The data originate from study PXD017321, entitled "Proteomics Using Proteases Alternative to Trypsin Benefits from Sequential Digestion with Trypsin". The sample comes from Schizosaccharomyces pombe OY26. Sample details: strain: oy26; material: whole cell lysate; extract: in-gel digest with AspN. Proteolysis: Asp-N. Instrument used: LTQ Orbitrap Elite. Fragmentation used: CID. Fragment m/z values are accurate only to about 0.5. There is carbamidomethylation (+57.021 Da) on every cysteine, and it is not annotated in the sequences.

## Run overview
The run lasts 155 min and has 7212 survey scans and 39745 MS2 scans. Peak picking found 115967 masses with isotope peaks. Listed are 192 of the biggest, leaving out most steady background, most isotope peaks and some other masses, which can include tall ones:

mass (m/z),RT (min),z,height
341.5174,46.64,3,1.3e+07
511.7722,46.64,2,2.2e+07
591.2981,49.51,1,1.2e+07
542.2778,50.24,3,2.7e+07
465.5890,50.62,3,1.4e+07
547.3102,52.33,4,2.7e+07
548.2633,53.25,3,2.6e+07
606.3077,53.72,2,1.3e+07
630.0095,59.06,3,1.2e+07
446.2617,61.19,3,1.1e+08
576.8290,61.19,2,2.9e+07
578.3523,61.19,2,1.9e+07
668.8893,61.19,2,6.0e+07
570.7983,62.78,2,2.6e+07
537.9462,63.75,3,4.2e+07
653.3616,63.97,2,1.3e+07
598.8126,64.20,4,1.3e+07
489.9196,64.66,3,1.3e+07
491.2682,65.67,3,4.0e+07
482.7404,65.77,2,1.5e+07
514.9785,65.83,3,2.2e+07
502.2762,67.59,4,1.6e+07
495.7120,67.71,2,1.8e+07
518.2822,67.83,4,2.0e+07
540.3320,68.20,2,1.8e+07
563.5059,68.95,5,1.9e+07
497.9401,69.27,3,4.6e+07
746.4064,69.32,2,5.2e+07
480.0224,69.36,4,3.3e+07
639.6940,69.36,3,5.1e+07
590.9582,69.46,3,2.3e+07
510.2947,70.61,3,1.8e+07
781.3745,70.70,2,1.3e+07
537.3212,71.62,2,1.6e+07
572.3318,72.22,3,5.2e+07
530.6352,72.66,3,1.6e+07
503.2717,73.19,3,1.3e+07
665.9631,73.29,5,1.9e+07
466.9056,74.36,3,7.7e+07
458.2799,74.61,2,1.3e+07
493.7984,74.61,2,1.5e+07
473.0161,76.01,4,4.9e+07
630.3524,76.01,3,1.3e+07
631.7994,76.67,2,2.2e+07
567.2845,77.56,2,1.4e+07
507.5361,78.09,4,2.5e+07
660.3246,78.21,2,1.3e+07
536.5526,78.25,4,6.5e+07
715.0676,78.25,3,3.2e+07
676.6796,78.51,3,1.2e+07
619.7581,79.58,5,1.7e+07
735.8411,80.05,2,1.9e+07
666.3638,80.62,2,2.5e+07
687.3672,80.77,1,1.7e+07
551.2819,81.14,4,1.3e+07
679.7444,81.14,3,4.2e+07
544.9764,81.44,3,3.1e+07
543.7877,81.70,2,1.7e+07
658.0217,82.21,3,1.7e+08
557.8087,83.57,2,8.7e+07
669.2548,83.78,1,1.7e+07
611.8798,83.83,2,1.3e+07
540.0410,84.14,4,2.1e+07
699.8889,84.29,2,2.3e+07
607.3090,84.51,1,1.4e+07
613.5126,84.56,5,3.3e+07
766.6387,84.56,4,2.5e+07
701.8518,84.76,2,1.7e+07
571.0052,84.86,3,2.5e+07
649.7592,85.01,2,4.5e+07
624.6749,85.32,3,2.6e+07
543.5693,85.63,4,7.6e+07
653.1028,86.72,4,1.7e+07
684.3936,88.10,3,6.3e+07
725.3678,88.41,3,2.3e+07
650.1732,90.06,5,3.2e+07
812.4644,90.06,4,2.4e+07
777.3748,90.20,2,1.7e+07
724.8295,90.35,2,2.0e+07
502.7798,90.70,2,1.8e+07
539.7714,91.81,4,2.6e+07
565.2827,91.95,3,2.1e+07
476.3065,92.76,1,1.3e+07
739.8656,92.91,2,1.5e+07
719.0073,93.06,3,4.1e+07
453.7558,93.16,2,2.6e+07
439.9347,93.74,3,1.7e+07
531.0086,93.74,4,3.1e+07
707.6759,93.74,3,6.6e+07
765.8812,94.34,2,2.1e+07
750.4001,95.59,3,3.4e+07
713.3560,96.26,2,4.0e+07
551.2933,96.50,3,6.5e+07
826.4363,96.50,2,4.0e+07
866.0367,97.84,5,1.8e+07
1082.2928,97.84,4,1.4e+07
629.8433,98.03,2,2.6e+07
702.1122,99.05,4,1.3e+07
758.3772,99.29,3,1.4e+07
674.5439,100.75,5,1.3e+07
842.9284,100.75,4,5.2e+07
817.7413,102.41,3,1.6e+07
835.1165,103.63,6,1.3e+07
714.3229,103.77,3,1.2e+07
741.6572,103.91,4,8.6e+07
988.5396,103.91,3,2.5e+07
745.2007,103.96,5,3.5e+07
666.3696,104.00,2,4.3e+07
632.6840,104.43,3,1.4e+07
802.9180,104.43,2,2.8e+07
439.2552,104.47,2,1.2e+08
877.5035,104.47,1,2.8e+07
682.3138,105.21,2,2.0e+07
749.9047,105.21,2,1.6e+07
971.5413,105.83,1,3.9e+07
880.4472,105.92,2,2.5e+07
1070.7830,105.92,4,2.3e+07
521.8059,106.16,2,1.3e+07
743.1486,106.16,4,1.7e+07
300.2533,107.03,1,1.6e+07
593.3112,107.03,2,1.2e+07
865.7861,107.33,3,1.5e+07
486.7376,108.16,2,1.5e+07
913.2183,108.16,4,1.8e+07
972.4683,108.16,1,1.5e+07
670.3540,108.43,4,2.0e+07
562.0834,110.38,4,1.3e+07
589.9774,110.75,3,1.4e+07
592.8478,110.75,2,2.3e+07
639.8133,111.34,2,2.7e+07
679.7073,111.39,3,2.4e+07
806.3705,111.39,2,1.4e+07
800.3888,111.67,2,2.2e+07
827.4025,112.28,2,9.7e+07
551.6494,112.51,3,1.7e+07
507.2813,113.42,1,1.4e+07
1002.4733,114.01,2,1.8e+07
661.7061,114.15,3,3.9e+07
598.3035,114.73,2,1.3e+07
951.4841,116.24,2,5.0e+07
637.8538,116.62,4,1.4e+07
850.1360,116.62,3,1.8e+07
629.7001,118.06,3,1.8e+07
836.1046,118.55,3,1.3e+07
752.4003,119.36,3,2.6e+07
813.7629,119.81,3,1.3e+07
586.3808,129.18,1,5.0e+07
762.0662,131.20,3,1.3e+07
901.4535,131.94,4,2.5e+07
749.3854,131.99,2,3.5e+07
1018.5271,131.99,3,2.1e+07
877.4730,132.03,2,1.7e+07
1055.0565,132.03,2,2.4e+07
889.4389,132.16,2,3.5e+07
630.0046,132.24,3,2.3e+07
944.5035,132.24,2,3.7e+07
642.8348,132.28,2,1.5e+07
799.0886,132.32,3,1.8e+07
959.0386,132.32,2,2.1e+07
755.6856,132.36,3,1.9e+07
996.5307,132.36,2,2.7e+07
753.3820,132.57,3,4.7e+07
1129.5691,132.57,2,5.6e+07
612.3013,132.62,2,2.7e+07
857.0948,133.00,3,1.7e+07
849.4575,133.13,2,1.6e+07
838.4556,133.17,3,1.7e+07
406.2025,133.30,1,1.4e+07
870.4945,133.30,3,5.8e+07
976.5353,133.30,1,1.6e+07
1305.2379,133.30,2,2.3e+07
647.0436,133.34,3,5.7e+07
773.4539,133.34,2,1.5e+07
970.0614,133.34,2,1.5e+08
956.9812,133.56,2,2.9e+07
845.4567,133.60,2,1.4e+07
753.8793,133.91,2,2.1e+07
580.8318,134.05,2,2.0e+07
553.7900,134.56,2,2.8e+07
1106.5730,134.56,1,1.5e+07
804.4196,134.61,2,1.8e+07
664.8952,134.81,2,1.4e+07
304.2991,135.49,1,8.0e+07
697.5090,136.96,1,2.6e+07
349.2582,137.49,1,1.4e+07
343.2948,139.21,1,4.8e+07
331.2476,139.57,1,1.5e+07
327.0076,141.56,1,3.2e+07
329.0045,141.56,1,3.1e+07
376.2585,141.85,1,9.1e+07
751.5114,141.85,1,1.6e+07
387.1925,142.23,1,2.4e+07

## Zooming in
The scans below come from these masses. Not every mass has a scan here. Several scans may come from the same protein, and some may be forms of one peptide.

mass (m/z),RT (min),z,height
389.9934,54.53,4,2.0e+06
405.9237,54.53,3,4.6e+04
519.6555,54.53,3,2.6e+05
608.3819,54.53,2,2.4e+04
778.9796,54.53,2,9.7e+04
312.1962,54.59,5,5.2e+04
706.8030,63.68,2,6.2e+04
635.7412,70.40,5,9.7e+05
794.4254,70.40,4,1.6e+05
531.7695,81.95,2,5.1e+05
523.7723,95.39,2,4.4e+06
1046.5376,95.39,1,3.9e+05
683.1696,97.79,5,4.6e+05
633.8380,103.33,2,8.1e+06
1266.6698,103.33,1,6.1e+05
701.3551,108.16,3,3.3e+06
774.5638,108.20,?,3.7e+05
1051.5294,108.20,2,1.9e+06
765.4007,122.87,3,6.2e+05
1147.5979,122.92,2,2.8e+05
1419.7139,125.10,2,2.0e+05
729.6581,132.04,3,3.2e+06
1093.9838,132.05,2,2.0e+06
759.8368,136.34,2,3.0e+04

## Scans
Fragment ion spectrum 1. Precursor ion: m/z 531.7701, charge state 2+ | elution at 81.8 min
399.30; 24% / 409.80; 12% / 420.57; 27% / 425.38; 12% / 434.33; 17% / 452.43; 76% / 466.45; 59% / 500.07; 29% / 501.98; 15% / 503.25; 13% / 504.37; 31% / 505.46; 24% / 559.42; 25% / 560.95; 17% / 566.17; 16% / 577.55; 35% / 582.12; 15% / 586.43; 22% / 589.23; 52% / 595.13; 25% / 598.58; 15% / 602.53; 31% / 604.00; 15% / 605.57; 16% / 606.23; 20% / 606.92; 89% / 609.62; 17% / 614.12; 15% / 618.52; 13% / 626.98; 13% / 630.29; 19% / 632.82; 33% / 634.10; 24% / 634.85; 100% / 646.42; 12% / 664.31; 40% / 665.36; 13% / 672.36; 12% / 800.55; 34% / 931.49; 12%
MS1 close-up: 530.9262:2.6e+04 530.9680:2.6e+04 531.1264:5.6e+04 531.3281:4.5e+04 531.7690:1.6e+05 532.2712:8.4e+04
Top hit: DM(ox)KLCGPLI (prob. 0.99)
Interpreted peaks: 399.30 (y4+), 466.45 (b8++), 504.37 (b4+), 559.42 (y5+), 646.42 (b5-H2O+), 664.31 (b5+), 665.36 (b5+ isotope), 672.36 (y6+), 800.55 (y7+), 931.49 (b8+)

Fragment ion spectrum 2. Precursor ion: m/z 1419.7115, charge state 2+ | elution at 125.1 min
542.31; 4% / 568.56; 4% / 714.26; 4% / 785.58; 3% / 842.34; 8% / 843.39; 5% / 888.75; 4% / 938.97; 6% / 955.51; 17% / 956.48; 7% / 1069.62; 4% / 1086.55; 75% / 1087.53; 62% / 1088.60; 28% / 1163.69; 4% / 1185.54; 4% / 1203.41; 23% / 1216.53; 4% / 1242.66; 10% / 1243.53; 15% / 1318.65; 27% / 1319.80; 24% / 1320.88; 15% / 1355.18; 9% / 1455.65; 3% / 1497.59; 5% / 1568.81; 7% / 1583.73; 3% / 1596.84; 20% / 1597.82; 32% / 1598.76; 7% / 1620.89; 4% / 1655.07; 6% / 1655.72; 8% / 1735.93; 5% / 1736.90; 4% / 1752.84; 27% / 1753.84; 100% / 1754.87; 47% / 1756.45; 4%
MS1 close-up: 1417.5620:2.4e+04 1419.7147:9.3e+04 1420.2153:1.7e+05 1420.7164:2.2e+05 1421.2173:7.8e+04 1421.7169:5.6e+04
Top hit: DYGVPNGYTSMAKLVGVPCGVATQQIL (prob. 0.60)
Interpreted peaks: 1069.62 (y10-NH3+), 1086.55 (y10+), 1087.53 (y10+ isotope), 1242.66 (y12+), 1497.59 (b14+), 1568.81 (a15+), 1596.84 (b15+), 1735.93 (b17-NH3+), 1736.90 (b17-NH3+ isotope), 1752.84 (b17+)

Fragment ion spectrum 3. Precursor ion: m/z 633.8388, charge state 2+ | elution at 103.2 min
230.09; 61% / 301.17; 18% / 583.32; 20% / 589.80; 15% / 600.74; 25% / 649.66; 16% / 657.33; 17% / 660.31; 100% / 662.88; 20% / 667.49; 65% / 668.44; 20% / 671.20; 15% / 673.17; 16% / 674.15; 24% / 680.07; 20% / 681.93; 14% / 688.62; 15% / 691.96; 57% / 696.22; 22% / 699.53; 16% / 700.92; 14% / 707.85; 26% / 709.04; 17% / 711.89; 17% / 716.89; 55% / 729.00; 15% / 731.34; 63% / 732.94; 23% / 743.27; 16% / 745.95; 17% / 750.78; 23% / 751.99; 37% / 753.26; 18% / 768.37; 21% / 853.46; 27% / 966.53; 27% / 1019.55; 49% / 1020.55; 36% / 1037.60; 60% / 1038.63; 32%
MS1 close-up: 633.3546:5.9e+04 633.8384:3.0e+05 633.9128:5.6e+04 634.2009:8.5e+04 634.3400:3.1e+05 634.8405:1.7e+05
Top hit: DGVINTPGVLAPN (prob. 0.90)
Interpreted peaks: 230.09 (y2+), 301.17 (y3+), 583.32 (b6-NH3+), 667.49 (y7+), 668.44 (y7+ isotope), 768.37 (y8+), 853.46 (b9+), 966.53 (b10+), 1019.55 (b11-H2O+), 1020.55 (b11-H2O+ isotope), 1037.60 (b11+), 1038.63 (b11+ isotope)

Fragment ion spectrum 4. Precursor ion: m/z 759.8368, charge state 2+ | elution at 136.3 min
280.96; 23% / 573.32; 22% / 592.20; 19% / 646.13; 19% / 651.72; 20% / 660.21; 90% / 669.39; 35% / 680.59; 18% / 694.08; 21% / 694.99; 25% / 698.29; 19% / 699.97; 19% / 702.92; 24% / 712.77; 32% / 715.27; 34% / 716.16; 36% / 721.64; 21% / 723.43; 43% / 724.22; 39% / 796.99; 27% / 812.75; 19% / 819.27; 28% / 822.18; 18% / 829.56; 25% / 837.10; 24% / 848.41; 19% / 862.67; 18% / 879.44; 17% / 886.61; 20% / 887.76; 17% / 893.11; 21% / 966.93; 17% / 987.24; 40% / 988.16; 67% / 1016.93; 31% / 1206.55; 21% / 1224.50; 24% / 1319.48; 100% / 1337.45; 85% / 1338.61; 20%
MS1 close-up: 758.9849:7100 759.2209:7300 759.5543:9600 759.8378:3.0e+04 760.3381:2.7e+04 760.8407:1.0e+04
Top hit: (ac)-MEESNLFETTLY (prob. 0.65)
Interpreted peaks: 893.11 (b7+), 1224.50 (b10+), 1319.48 (b11-H2O+), 1337.45 (b11+), 1338.61 (b11+ isotope)

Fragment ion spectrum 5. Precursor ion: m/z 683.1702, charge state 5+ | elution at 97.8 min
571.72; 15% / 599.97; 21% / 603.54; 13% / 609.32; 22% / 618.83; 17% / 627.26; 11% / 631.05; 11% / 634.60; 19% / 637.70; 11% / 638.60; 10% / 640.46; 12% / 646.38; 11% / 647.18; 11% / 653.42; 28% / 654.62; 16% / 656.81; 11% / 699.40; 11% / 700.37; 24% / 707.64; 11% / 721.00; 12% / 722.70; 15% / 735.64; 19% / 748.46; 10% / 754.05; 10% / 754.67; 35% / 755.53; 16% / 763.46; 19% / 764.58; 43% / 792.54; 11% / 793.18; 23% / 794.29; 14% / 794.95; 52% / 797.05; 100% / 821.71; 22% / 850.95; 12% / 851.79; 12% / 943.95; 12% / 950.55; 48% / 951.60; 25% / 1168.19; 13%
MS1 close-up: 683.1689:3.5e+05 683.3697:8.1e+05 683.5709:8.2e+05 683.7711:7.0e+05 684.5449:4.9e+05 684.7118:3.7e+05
Top hit: DEDDKKRILNGLKWLGMFSSKPVTPRGNPL (prob. 0.90)
Interpreted peaks: 653.42 (y6+), 754.67 (y7+), 755.53 (y7+ isotope), 850.95 (y16++), 950.55 (y9+), 951.60 (y9+ isotope)

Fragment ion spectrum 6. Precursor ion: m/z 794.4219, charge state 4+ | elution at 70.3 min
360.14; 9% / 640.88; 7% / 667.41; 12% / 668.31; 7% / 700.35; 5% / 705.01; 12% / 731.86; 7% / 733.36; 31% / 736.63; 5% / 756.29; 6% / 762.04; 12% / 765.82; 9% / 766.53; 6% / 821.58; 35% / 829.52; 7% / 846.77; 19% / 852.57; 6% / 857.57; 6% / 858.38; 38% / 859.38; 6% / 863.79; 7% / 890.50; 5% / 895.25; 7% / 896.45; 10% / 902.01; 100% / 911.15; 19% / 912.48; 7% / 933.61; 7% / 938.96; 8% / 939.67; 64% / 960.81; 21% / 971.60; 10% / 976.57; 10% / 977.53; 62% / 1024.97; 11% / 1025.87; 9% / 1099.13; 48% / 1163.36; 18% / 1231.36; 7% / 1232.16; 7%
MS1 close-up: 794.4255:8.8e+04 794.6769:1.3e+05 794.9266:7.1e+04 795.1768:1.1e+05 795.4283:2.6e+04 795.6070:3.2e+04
Top hit: DMLILQHKFEVETKEGKRQTRTCTLL (prob. 0.90)
Interpreted peaks: 360.14 (b3+), 640.88 (y16+++), 667.41 (y11++), 731.86 (y12++), 821.58 (y20+++), 846.77 (y14++), 911.15 (y15++), 912.48 (b15-H2O++), 939.67 (y23+++), 960.81 (y16++), 1024.97 (y17++), 1231.36 (y20++)

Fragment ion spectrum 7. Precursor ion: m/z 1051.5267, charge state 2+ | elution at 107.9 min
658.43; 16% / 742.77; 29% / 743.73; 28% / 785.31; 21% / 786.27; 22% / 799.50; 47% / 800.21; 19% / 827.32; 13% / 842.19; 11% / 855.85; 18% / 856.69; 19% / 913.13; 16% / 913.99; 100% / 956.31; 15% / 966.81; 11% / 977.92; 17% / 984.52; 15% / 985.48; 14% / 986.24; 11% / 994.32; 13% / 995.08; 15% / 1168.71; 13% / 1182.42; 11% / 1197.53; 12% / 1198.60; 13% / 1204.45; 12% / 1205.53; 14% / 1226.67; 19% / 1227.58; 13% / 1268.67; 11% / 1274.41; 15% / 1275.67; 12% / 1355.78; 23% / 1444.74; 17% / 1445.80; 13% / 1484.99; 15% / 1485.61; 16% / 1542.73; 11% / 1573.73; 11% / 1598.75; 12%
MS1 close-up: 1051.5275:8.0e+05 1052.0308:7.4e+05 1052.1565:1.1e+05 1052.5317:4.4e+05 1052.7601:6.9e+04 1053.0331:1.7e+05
Top hit: DTLAKEGIRLEEEIIDEE (prob. 0.99)
Interpreted peaks: 658.43 (b6+), 799.50 (b14++), 984.52 (b9+), 994.32 (y17++), 1226.67 (b11+), 1227.58 (b11+ isotope), 1355.78 (b12+), 1444.74 (y12+), 1445.80 (y12+ isotope), 1573.73 (y13+)

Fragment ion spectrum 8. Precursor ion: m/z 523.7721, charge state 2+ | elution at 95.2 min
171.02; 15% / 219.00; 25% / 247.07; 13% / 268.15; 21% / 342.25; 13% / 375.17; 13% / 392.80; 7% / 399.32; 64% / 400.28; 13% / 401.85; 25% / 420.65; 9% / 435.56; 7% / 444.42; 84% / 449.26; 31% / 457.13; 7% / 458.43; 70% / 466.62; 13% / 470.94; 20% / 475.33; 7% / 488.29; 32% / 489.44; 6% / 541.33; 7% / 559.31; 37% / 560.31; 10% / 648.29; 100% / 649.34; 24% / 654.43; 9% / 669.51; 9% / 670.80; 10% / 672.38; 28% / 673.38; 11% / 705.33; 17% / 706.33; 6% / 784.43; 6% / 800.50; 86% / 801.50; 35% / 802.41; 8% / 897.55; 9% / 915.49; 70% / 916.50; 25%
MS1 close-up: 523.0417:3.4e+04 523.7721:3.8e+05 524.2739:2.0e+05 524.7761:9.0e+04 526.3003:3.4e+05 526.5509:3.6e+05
Compared with scan 1, the neutral mass is about 16.00 Da lighter. Recurring here: that scan's y4+, y5+, y6+ and y7+. Shifted by that mass, divided by the ion's charge: scan 1's b4+ to 488.29, b5+ to 648.29, b8+ to 915.49, b8++ to 458.43.
Top hit: DMKLCGPLI (prob. 0.99)
Interpreted peaks: 219.00 (a2+), 247.07 (b2+), 342.25 (y3+), 375.17 (b3+), 399.32 (y4+), 400.28 (y4+ isotope), 401.85 (b7++), 458.43 (b8++), 466.62 (y8++), 488.29 (b4+), 489.44 (b4+ isotope), 541.33 (y5-H2O+), 559.31 (y5+), 560.31 (y5+ isotope), 648.29 (b5+), 649.34 (b5+ isotope), 672.38 (y6+), 673.38 (y6+ isotope), 705.33 (b6+), 706.33 (b6+ isotope), 784.43 (b7-H2O+), 800.50 (y7+), 801.50 (y7+ isotope), 802.41 (b7+), 897.55 (b8-H2O+), 915.49 (b8+), 916.50 (b8+ isotope)

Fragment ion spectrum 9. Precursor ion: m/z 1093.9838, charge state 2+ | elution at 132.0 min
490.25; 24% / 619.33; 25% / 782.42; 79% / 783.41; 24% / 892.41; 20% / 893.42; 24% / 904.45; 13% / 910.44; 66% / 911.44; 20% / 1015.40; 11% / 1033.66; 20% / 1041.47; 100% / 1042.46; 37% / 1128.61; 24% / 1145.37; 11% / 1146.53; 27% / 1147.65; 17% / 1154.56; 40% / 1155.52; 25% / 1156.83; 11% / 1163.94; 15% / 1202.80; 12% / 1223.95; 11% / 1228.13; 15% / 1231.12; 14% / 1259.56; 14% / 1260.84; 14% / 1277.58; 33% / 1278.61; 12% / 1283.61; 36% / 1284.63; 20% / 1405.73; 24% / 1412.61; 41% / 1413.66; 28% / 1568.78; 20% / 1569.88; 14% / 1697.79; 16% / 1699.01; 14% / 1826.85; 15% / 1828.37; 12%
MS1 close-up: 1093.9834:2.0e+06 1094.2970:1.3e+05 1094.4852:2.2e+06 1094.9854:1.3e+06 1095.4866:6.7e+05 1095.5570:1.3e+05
Top hit: DTLCATLEELMQYEEGER (prob. 0.99)
Interpreted peaks: 490.25 (b4+ or y4+), 619.33 (y5+), 782.42 (y6+), 783.41 (y6+ isotope), 892.41 (y7-H2O+), 893.42 (y7-NH3+), 904.45 (b8+), 910.44 (y7+), 911.44 (y7+ isotope), 1015.40 (b9-H2O+), 1041.47 (y8+), 1042.46 (y8+ isotope), 1128.61 (b10-H2O+), 1146.53 (b10+), 1147.65 (b10+ isotope), 1154.56 (y9+), 1155.52 (y9+ isotope), 1259.56 (b11-H2O+), 1277.58 (b11+), 1278.61 (b11+ isotope), 1283.61 (y10+), 1284.63 (y10+ isotope), 1405.73 (b12+), 1412.61 (y11+), 1413.66 (y11+ isotope), 1568.78 (b13+), 1569.88 (b13+ isotope), 1697.79 (y14+ or b14+), 1826.85 (b15+)

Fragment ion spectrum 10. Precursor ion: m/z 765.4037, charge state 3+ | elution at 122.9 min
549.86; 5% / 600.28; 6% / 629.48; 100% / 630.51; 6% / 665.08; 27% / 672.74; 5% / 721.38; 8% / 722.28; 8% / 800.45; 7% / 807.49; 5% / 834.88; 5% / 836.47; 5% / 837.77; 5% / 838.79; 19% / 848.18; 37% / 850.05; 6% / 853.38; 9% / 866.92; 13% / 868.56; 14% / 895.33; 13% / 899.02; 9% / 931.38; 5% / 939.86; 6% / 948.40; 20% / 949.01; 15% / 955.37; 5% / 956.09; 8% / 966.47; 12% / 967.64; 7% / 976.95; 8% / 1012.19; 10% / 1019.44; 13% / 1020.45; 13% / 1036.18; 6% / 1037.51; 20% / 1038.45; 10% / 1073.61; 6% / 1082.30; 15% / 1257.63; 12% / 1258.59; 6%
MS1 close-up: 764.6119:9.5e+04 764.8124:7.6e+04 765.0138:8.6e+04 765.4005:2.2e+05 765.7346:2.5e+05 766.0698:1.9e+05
Against scan 3, this peptide measures about 1027.53 Da heavier. Shared peaks include scan 3's b9+, b10+ and b11+. Moved by the same mass: that scan's y2+ to 1257.63 (y11+ here).
Top hit: DGVINTPGVLAPNDMKLCGPLI (prob. 0.99)
Interpreted peaks: 600.28 (b6+), 629.48 (y11++), 665.08 (y12++), 721.38 (y13++), 800.45 (y7+), 848.18 (y16++), 853.38 (b9+), 868.56 (b17++), 931.38 (y8+), 948.40 (b18++ or b10-H2O+), 955.37 (y18++), 966.47 (b10+), 967.64 (b10+ isotope), 976.95 (b19++), 1012.19 (y19++), 1019.44 (b11-H2O+), 1020.45 (b11-NH3+), 1037.51 (b11+), 1038.45 (b11+ isotope), 1082.30 (b21++), 1257.63 (y11+), 1258.59 (y11+ isotope)

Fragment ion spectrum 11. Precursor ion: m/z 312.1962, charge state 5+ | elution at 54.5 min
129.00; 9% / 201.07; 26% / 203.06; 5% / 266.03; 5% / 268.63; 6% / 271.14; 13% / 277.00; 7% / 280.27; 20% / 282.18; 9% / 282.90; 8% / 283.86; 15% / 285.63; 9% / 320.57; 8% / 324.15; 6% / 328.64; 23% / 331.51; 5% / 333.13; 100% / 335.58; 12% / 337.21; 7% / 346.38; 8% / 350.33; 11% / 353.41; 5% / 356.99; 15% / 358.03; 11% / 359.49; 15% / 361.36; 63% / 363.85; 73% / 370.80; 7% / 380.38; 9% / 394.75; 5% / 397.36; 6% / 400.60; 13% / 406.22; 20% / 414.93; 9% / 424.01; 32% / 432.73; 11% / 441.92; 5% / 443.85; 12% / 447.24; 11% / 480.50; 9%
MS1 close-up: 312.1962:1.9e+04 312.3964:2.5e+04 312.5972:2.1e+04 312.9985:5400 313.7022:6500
Top hit: DLIKKISSIHKFK (prob. 0.98)
Interpreted peaks: 201.07 (a2+), 324.15 (b3-H2O+), 380.38 (y6++), 406.22 (y10+++), 424.01 (y7++), 480.50 (y8++)

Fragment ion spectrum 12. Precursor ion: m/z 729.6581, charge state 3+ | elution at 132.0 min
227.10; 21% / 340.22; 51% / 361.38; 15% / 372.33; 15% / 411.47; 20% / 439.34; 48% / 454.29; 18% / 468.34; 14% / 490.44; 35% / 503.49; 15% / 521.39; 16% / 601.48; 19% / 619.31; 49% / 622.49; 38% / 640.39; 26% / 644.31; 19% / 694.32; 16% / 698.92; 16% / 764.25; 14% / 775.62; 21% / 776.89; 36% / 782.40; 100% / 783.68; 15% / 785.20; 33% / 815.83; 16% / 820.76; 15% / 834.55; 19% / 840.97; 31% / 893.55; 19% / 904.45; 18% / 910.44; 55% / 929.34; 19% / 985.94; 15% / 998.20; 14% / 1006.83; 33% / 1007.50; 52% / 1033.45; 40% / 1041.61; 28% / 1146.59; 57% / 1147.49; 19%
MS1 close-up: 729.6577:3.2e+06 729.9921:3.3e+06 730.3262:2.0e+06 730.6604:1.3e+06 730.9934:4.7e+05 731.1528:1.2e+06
The same neutral mass as scan 9, in a different charge state and at about the same time. Shared peaks include scan 9's b8+, b10+, y5+, y6+, y7+ and y8+.
Top hit: DTLCATLEELMQYEEGER (prob. 0.99)
Interpreted peaks: 361.38 (y3+), 490.44 (y4+ or b4+), 521.39 (y8++), 619.31 (y5+), 644.31 (b6-H2O+), 694.32 (b12-H2O++), 764.25 (y6-H2O+), 775.62 (b7+), 782.40 (y6+), 785.20 (b13++), 893.55 (y7-NH3+), 904.45 (b8+), 910.44 (y7+), 929.34 (y15++), 985.94 (y16++), 998.20 (b17-H2O++), 1006.83 (b17++), 1033.45 (b9+), 1041.61 (y8+), 1146.59 (b10+), 1147.49 (b10+ isotope)

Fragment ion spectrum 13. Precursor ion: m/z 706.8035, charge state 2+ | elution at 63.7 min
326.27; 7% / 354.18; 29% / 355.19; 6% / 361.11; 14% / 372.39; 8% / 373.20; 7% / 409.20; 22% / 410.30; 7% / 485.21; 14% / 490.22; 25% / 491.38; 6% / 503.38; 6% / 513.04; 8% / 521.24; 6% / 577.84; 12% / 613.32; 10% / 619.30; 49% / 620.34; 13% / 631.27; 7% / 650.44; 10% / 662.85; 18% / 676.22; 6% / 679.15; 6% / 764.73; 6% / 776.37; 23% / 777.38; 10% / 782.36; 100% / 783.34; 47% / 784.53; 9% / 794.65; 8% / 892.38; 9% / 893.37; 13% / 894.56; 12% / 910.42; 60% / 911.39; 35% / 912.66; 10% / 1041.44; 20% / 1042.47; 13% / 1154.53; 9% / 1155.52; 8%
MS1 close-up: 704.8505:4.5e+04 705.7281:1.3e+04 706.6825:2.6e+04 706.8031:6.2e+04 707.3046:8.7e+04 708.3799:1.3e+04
Compared with scan 12, this peptide measures about 774.36 Da lighter. The peaks in common include scan 12's y3+, y5+, y6+, y7+, y8+ and y8++. Moved by the same mass: scan 12's b10+ to 372.39 (b3+ here).
Top hit: EELMQYEEGER (prob. 0.99)
Interpreted peaks: 354.18 (b3-H2O+), 361.11 (y3+), 372.39 (b3+), 485.21 (b4-H2O+), 490.22 (y4+), 491.38 (y4+ isotope), 503.38 (b4+), 521.24 (y8++), 577.84 (y9++), 613.32 (b5-H2O+), 619.30 (y5+), 620.34 (y5+ isotope), 631.27 (b5+), 776.37 (b6-H2O+), 777.38 (b6-H2O+ isotope), 782.36 (y6+), 783.34 (y6+ isotope), 892.38 (y7-H2O+), 893.37 (y7-NH3+), 910.42 (y7+), 911.39 (y7+ isotope), 1041.44 (y8+), 1042.47 (y8+ isotope), 1154.53 (y9+), 1155.52 (y9+ isotope)

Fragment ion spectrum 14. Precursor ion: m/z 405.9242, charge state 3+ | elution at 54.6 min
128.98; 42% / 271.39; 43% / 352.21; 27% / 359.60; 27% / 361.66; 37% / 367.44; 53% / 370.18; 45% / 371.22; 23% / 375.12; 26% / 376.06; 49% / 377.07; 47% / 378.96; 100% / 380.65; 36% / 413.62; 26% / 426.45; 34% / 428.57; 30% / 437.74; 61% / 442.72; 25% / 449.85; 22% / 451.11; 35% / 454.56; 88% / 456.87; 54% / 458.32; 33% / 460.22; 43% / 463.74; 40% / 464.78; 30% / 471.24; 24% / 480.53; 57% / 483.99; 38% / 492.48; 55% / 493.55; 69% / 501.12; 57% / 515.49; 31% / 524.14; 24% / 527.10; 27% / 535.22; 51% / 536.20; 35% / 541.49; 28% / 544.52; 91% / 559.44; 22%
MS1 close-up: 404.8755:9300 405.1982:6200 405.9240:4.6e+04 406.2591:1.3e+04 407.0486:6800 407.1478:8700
Top hit: KKISSIHKFK (prob. 0.95)
Interpreted peaks: 128.98 (y1-H2O+ or b2++), 352.21 (b3-H2O+), 370.18 (b3+), 380.65 (y6++), 471.24 (y8-H2O++), 480.53 (y8++), 535.22 (b9++), 544.52 (y9++), 559.44 (y4+)

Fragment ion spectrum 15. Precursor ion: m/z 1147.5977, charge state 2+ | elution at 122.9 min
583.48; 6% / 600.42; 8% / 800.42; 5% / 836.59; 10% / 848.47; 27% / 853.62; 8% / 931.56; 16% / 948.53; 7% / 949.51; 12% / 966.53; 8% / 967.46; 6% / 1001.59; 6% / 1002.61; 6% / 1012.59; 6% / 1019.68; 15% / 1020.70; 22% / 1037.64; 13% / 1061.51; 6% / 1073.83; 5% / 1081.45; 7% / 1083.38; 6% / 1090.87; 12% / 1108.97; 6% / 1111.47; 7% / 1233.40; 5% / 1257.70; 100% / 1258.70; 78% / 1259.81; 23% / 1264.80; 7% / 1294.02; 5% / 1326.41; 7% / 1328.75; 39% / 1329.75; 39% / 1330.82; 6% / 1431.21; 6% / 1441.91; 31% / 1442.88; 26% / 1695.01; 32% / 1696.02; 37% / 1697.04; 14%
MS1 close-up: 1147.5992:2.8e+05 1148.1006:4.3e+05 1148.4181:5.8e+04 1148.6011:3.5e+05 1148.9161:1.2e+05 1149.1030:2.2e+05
Same neutral mass as scan 10, at another charge and at about the same time. Shared peaks include that scan's b6+, b9+, b10+, b11+, y7+, y8+ and y11+.
Top hit: DGVINTPGVLAPNDMKLCGPLI (prob. 0.90)
Interpreted peaks: 583.48 (b6-NH3+), 600.42 (b6+), 800.42 (y7+), 836.59 (b9-NH3+), 853.62 (b9+), 931.56 (y8+), 949.51 (b10-NH3+), 966.53 (b10+), 967.46 (b10+ isotope), 1019.68 (b11-H2O+), 1020.70 (b11-NH3+), 1037.64 (b11+), 1061.51 (y20++), 1257.70 (y11+), 1258.70 (y11+ isotope), 1328.75 (y12+), 1329.75 (y12+ isotope), 1441.91 (y13+), 1442.88 (y13+ isotope), 1695.01 (y16+), 1696.02 (y16+ isotope)

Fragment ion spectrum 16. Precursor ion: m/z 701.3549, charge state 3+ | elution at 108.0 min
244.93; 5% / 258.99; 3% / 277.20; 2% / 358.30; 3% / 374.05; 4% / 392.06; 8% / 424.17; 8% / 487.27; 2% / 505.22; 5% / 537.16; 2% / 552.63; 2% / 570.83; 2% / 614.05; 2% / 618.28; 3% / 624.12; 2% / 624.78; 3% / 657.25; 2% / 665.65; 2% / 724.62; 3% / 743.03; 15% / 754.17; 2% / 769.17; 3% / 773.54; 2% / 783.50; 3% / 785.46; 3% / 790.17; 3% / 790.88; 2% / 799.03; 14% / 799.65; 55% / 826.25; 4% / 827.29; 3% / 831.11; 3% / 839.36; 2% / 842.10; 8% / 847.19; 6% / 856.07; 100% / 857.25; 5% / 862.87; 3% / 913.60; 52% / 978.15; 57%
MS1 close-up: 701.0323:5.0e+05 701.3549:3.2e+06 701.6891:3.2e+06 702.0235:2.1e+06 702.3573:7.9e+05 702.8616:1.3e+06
Top hit: DTLAKEGIRLEEEIIDEE (prob. 0.90)
Interpreted peaks: 258.99 (y2-H2O+), 277.20 (y2+), 374.05 (y3-H2O+), 392.06 (y3+), 487.27 (y4-H2O+), 505.22 (y4+), 614.05 (b11++), 618.28 (y5+), 743.03 (b13++), 799.65 (b14++), 856.07 (b15++), 913.60 (b16++), 978.15 (b17++)

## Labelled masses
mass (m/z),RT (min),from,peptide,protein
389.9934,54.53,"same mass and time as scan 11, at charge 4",DLIKKISSIHKFK,lys9
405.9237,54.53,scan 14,KKISSIHKFK,lys9
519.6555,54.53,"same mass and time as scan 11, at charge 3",DLIKKISSIHKFK,lys9
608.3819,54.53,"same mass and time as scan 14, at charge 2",KKISSIHKFK,lys9
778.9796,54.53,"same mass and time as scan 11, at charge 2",DLIKKISSIHKFK,lys9
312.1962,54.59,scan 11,DLIKKISSIHKFK,lys9
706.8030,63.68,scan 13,EELMQYEEGER,lys9
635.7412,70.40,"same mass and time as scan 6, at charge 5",DMLILQHKFEVETKEGKRQTRTCTLL,lys9
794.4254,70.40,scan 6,DMLILQHKFEVETKEGKRQTRTCTLL,lys9
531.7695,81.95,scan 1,DM(ox)KLCGPLI,lys9
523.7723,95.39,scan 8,DMKLCGPLI,lys9
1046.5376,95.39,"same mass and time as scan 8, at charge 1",DMKLCGPLI,lys9
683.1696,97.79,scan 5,DEDDKKRILNGLKWLGMFSSKPVTPRGNPL,lys9
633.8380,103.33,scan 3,DGVINTPGVLAPN,lys9
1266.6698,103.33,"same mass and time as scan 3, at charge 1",DGVINTPGVLAPN,lys9
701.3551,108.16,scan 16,DTLAKEGIRLEEEIIDEE,lys9
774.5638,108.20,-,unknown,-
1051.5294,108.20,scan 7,DTLAKEGIRLEEEIIDEE,lys9
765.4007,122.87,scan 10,DGVINTPGVLAPNDMKLCGPLI,lys9
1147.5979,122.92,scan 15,DGVINTPGVLAPNDMKLCGPLI,lys9
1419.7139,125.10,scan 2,DYGVPNGYTSMAKLVGVPCGVATQQIL (uncertain),"lys9, if the peptide is right"
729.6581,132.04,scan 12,DTLCATLEELMQYEEGER,lys9
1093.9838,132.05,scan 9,DTLCATLEELMQYEEGER,lys9
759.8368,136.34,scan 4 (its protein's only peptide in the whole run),(ac)-MEESNLFETTLY (uncertain),"SPBC19G7.02, if the peptide is right (rests on one peptide)"

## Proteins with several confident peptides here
- Scans 1, 3, 5, 6, 7, 8, 9, 10, 11, 12, 13, 14, 15 and 16: 10 peptides of Saccharopine dehydrogenase [NADP(+), L-glutamate-forming] (lys9, O59711). These scans cover residues 297-383 and 411-450 of its 450 residues. Scan 2 may belong here too.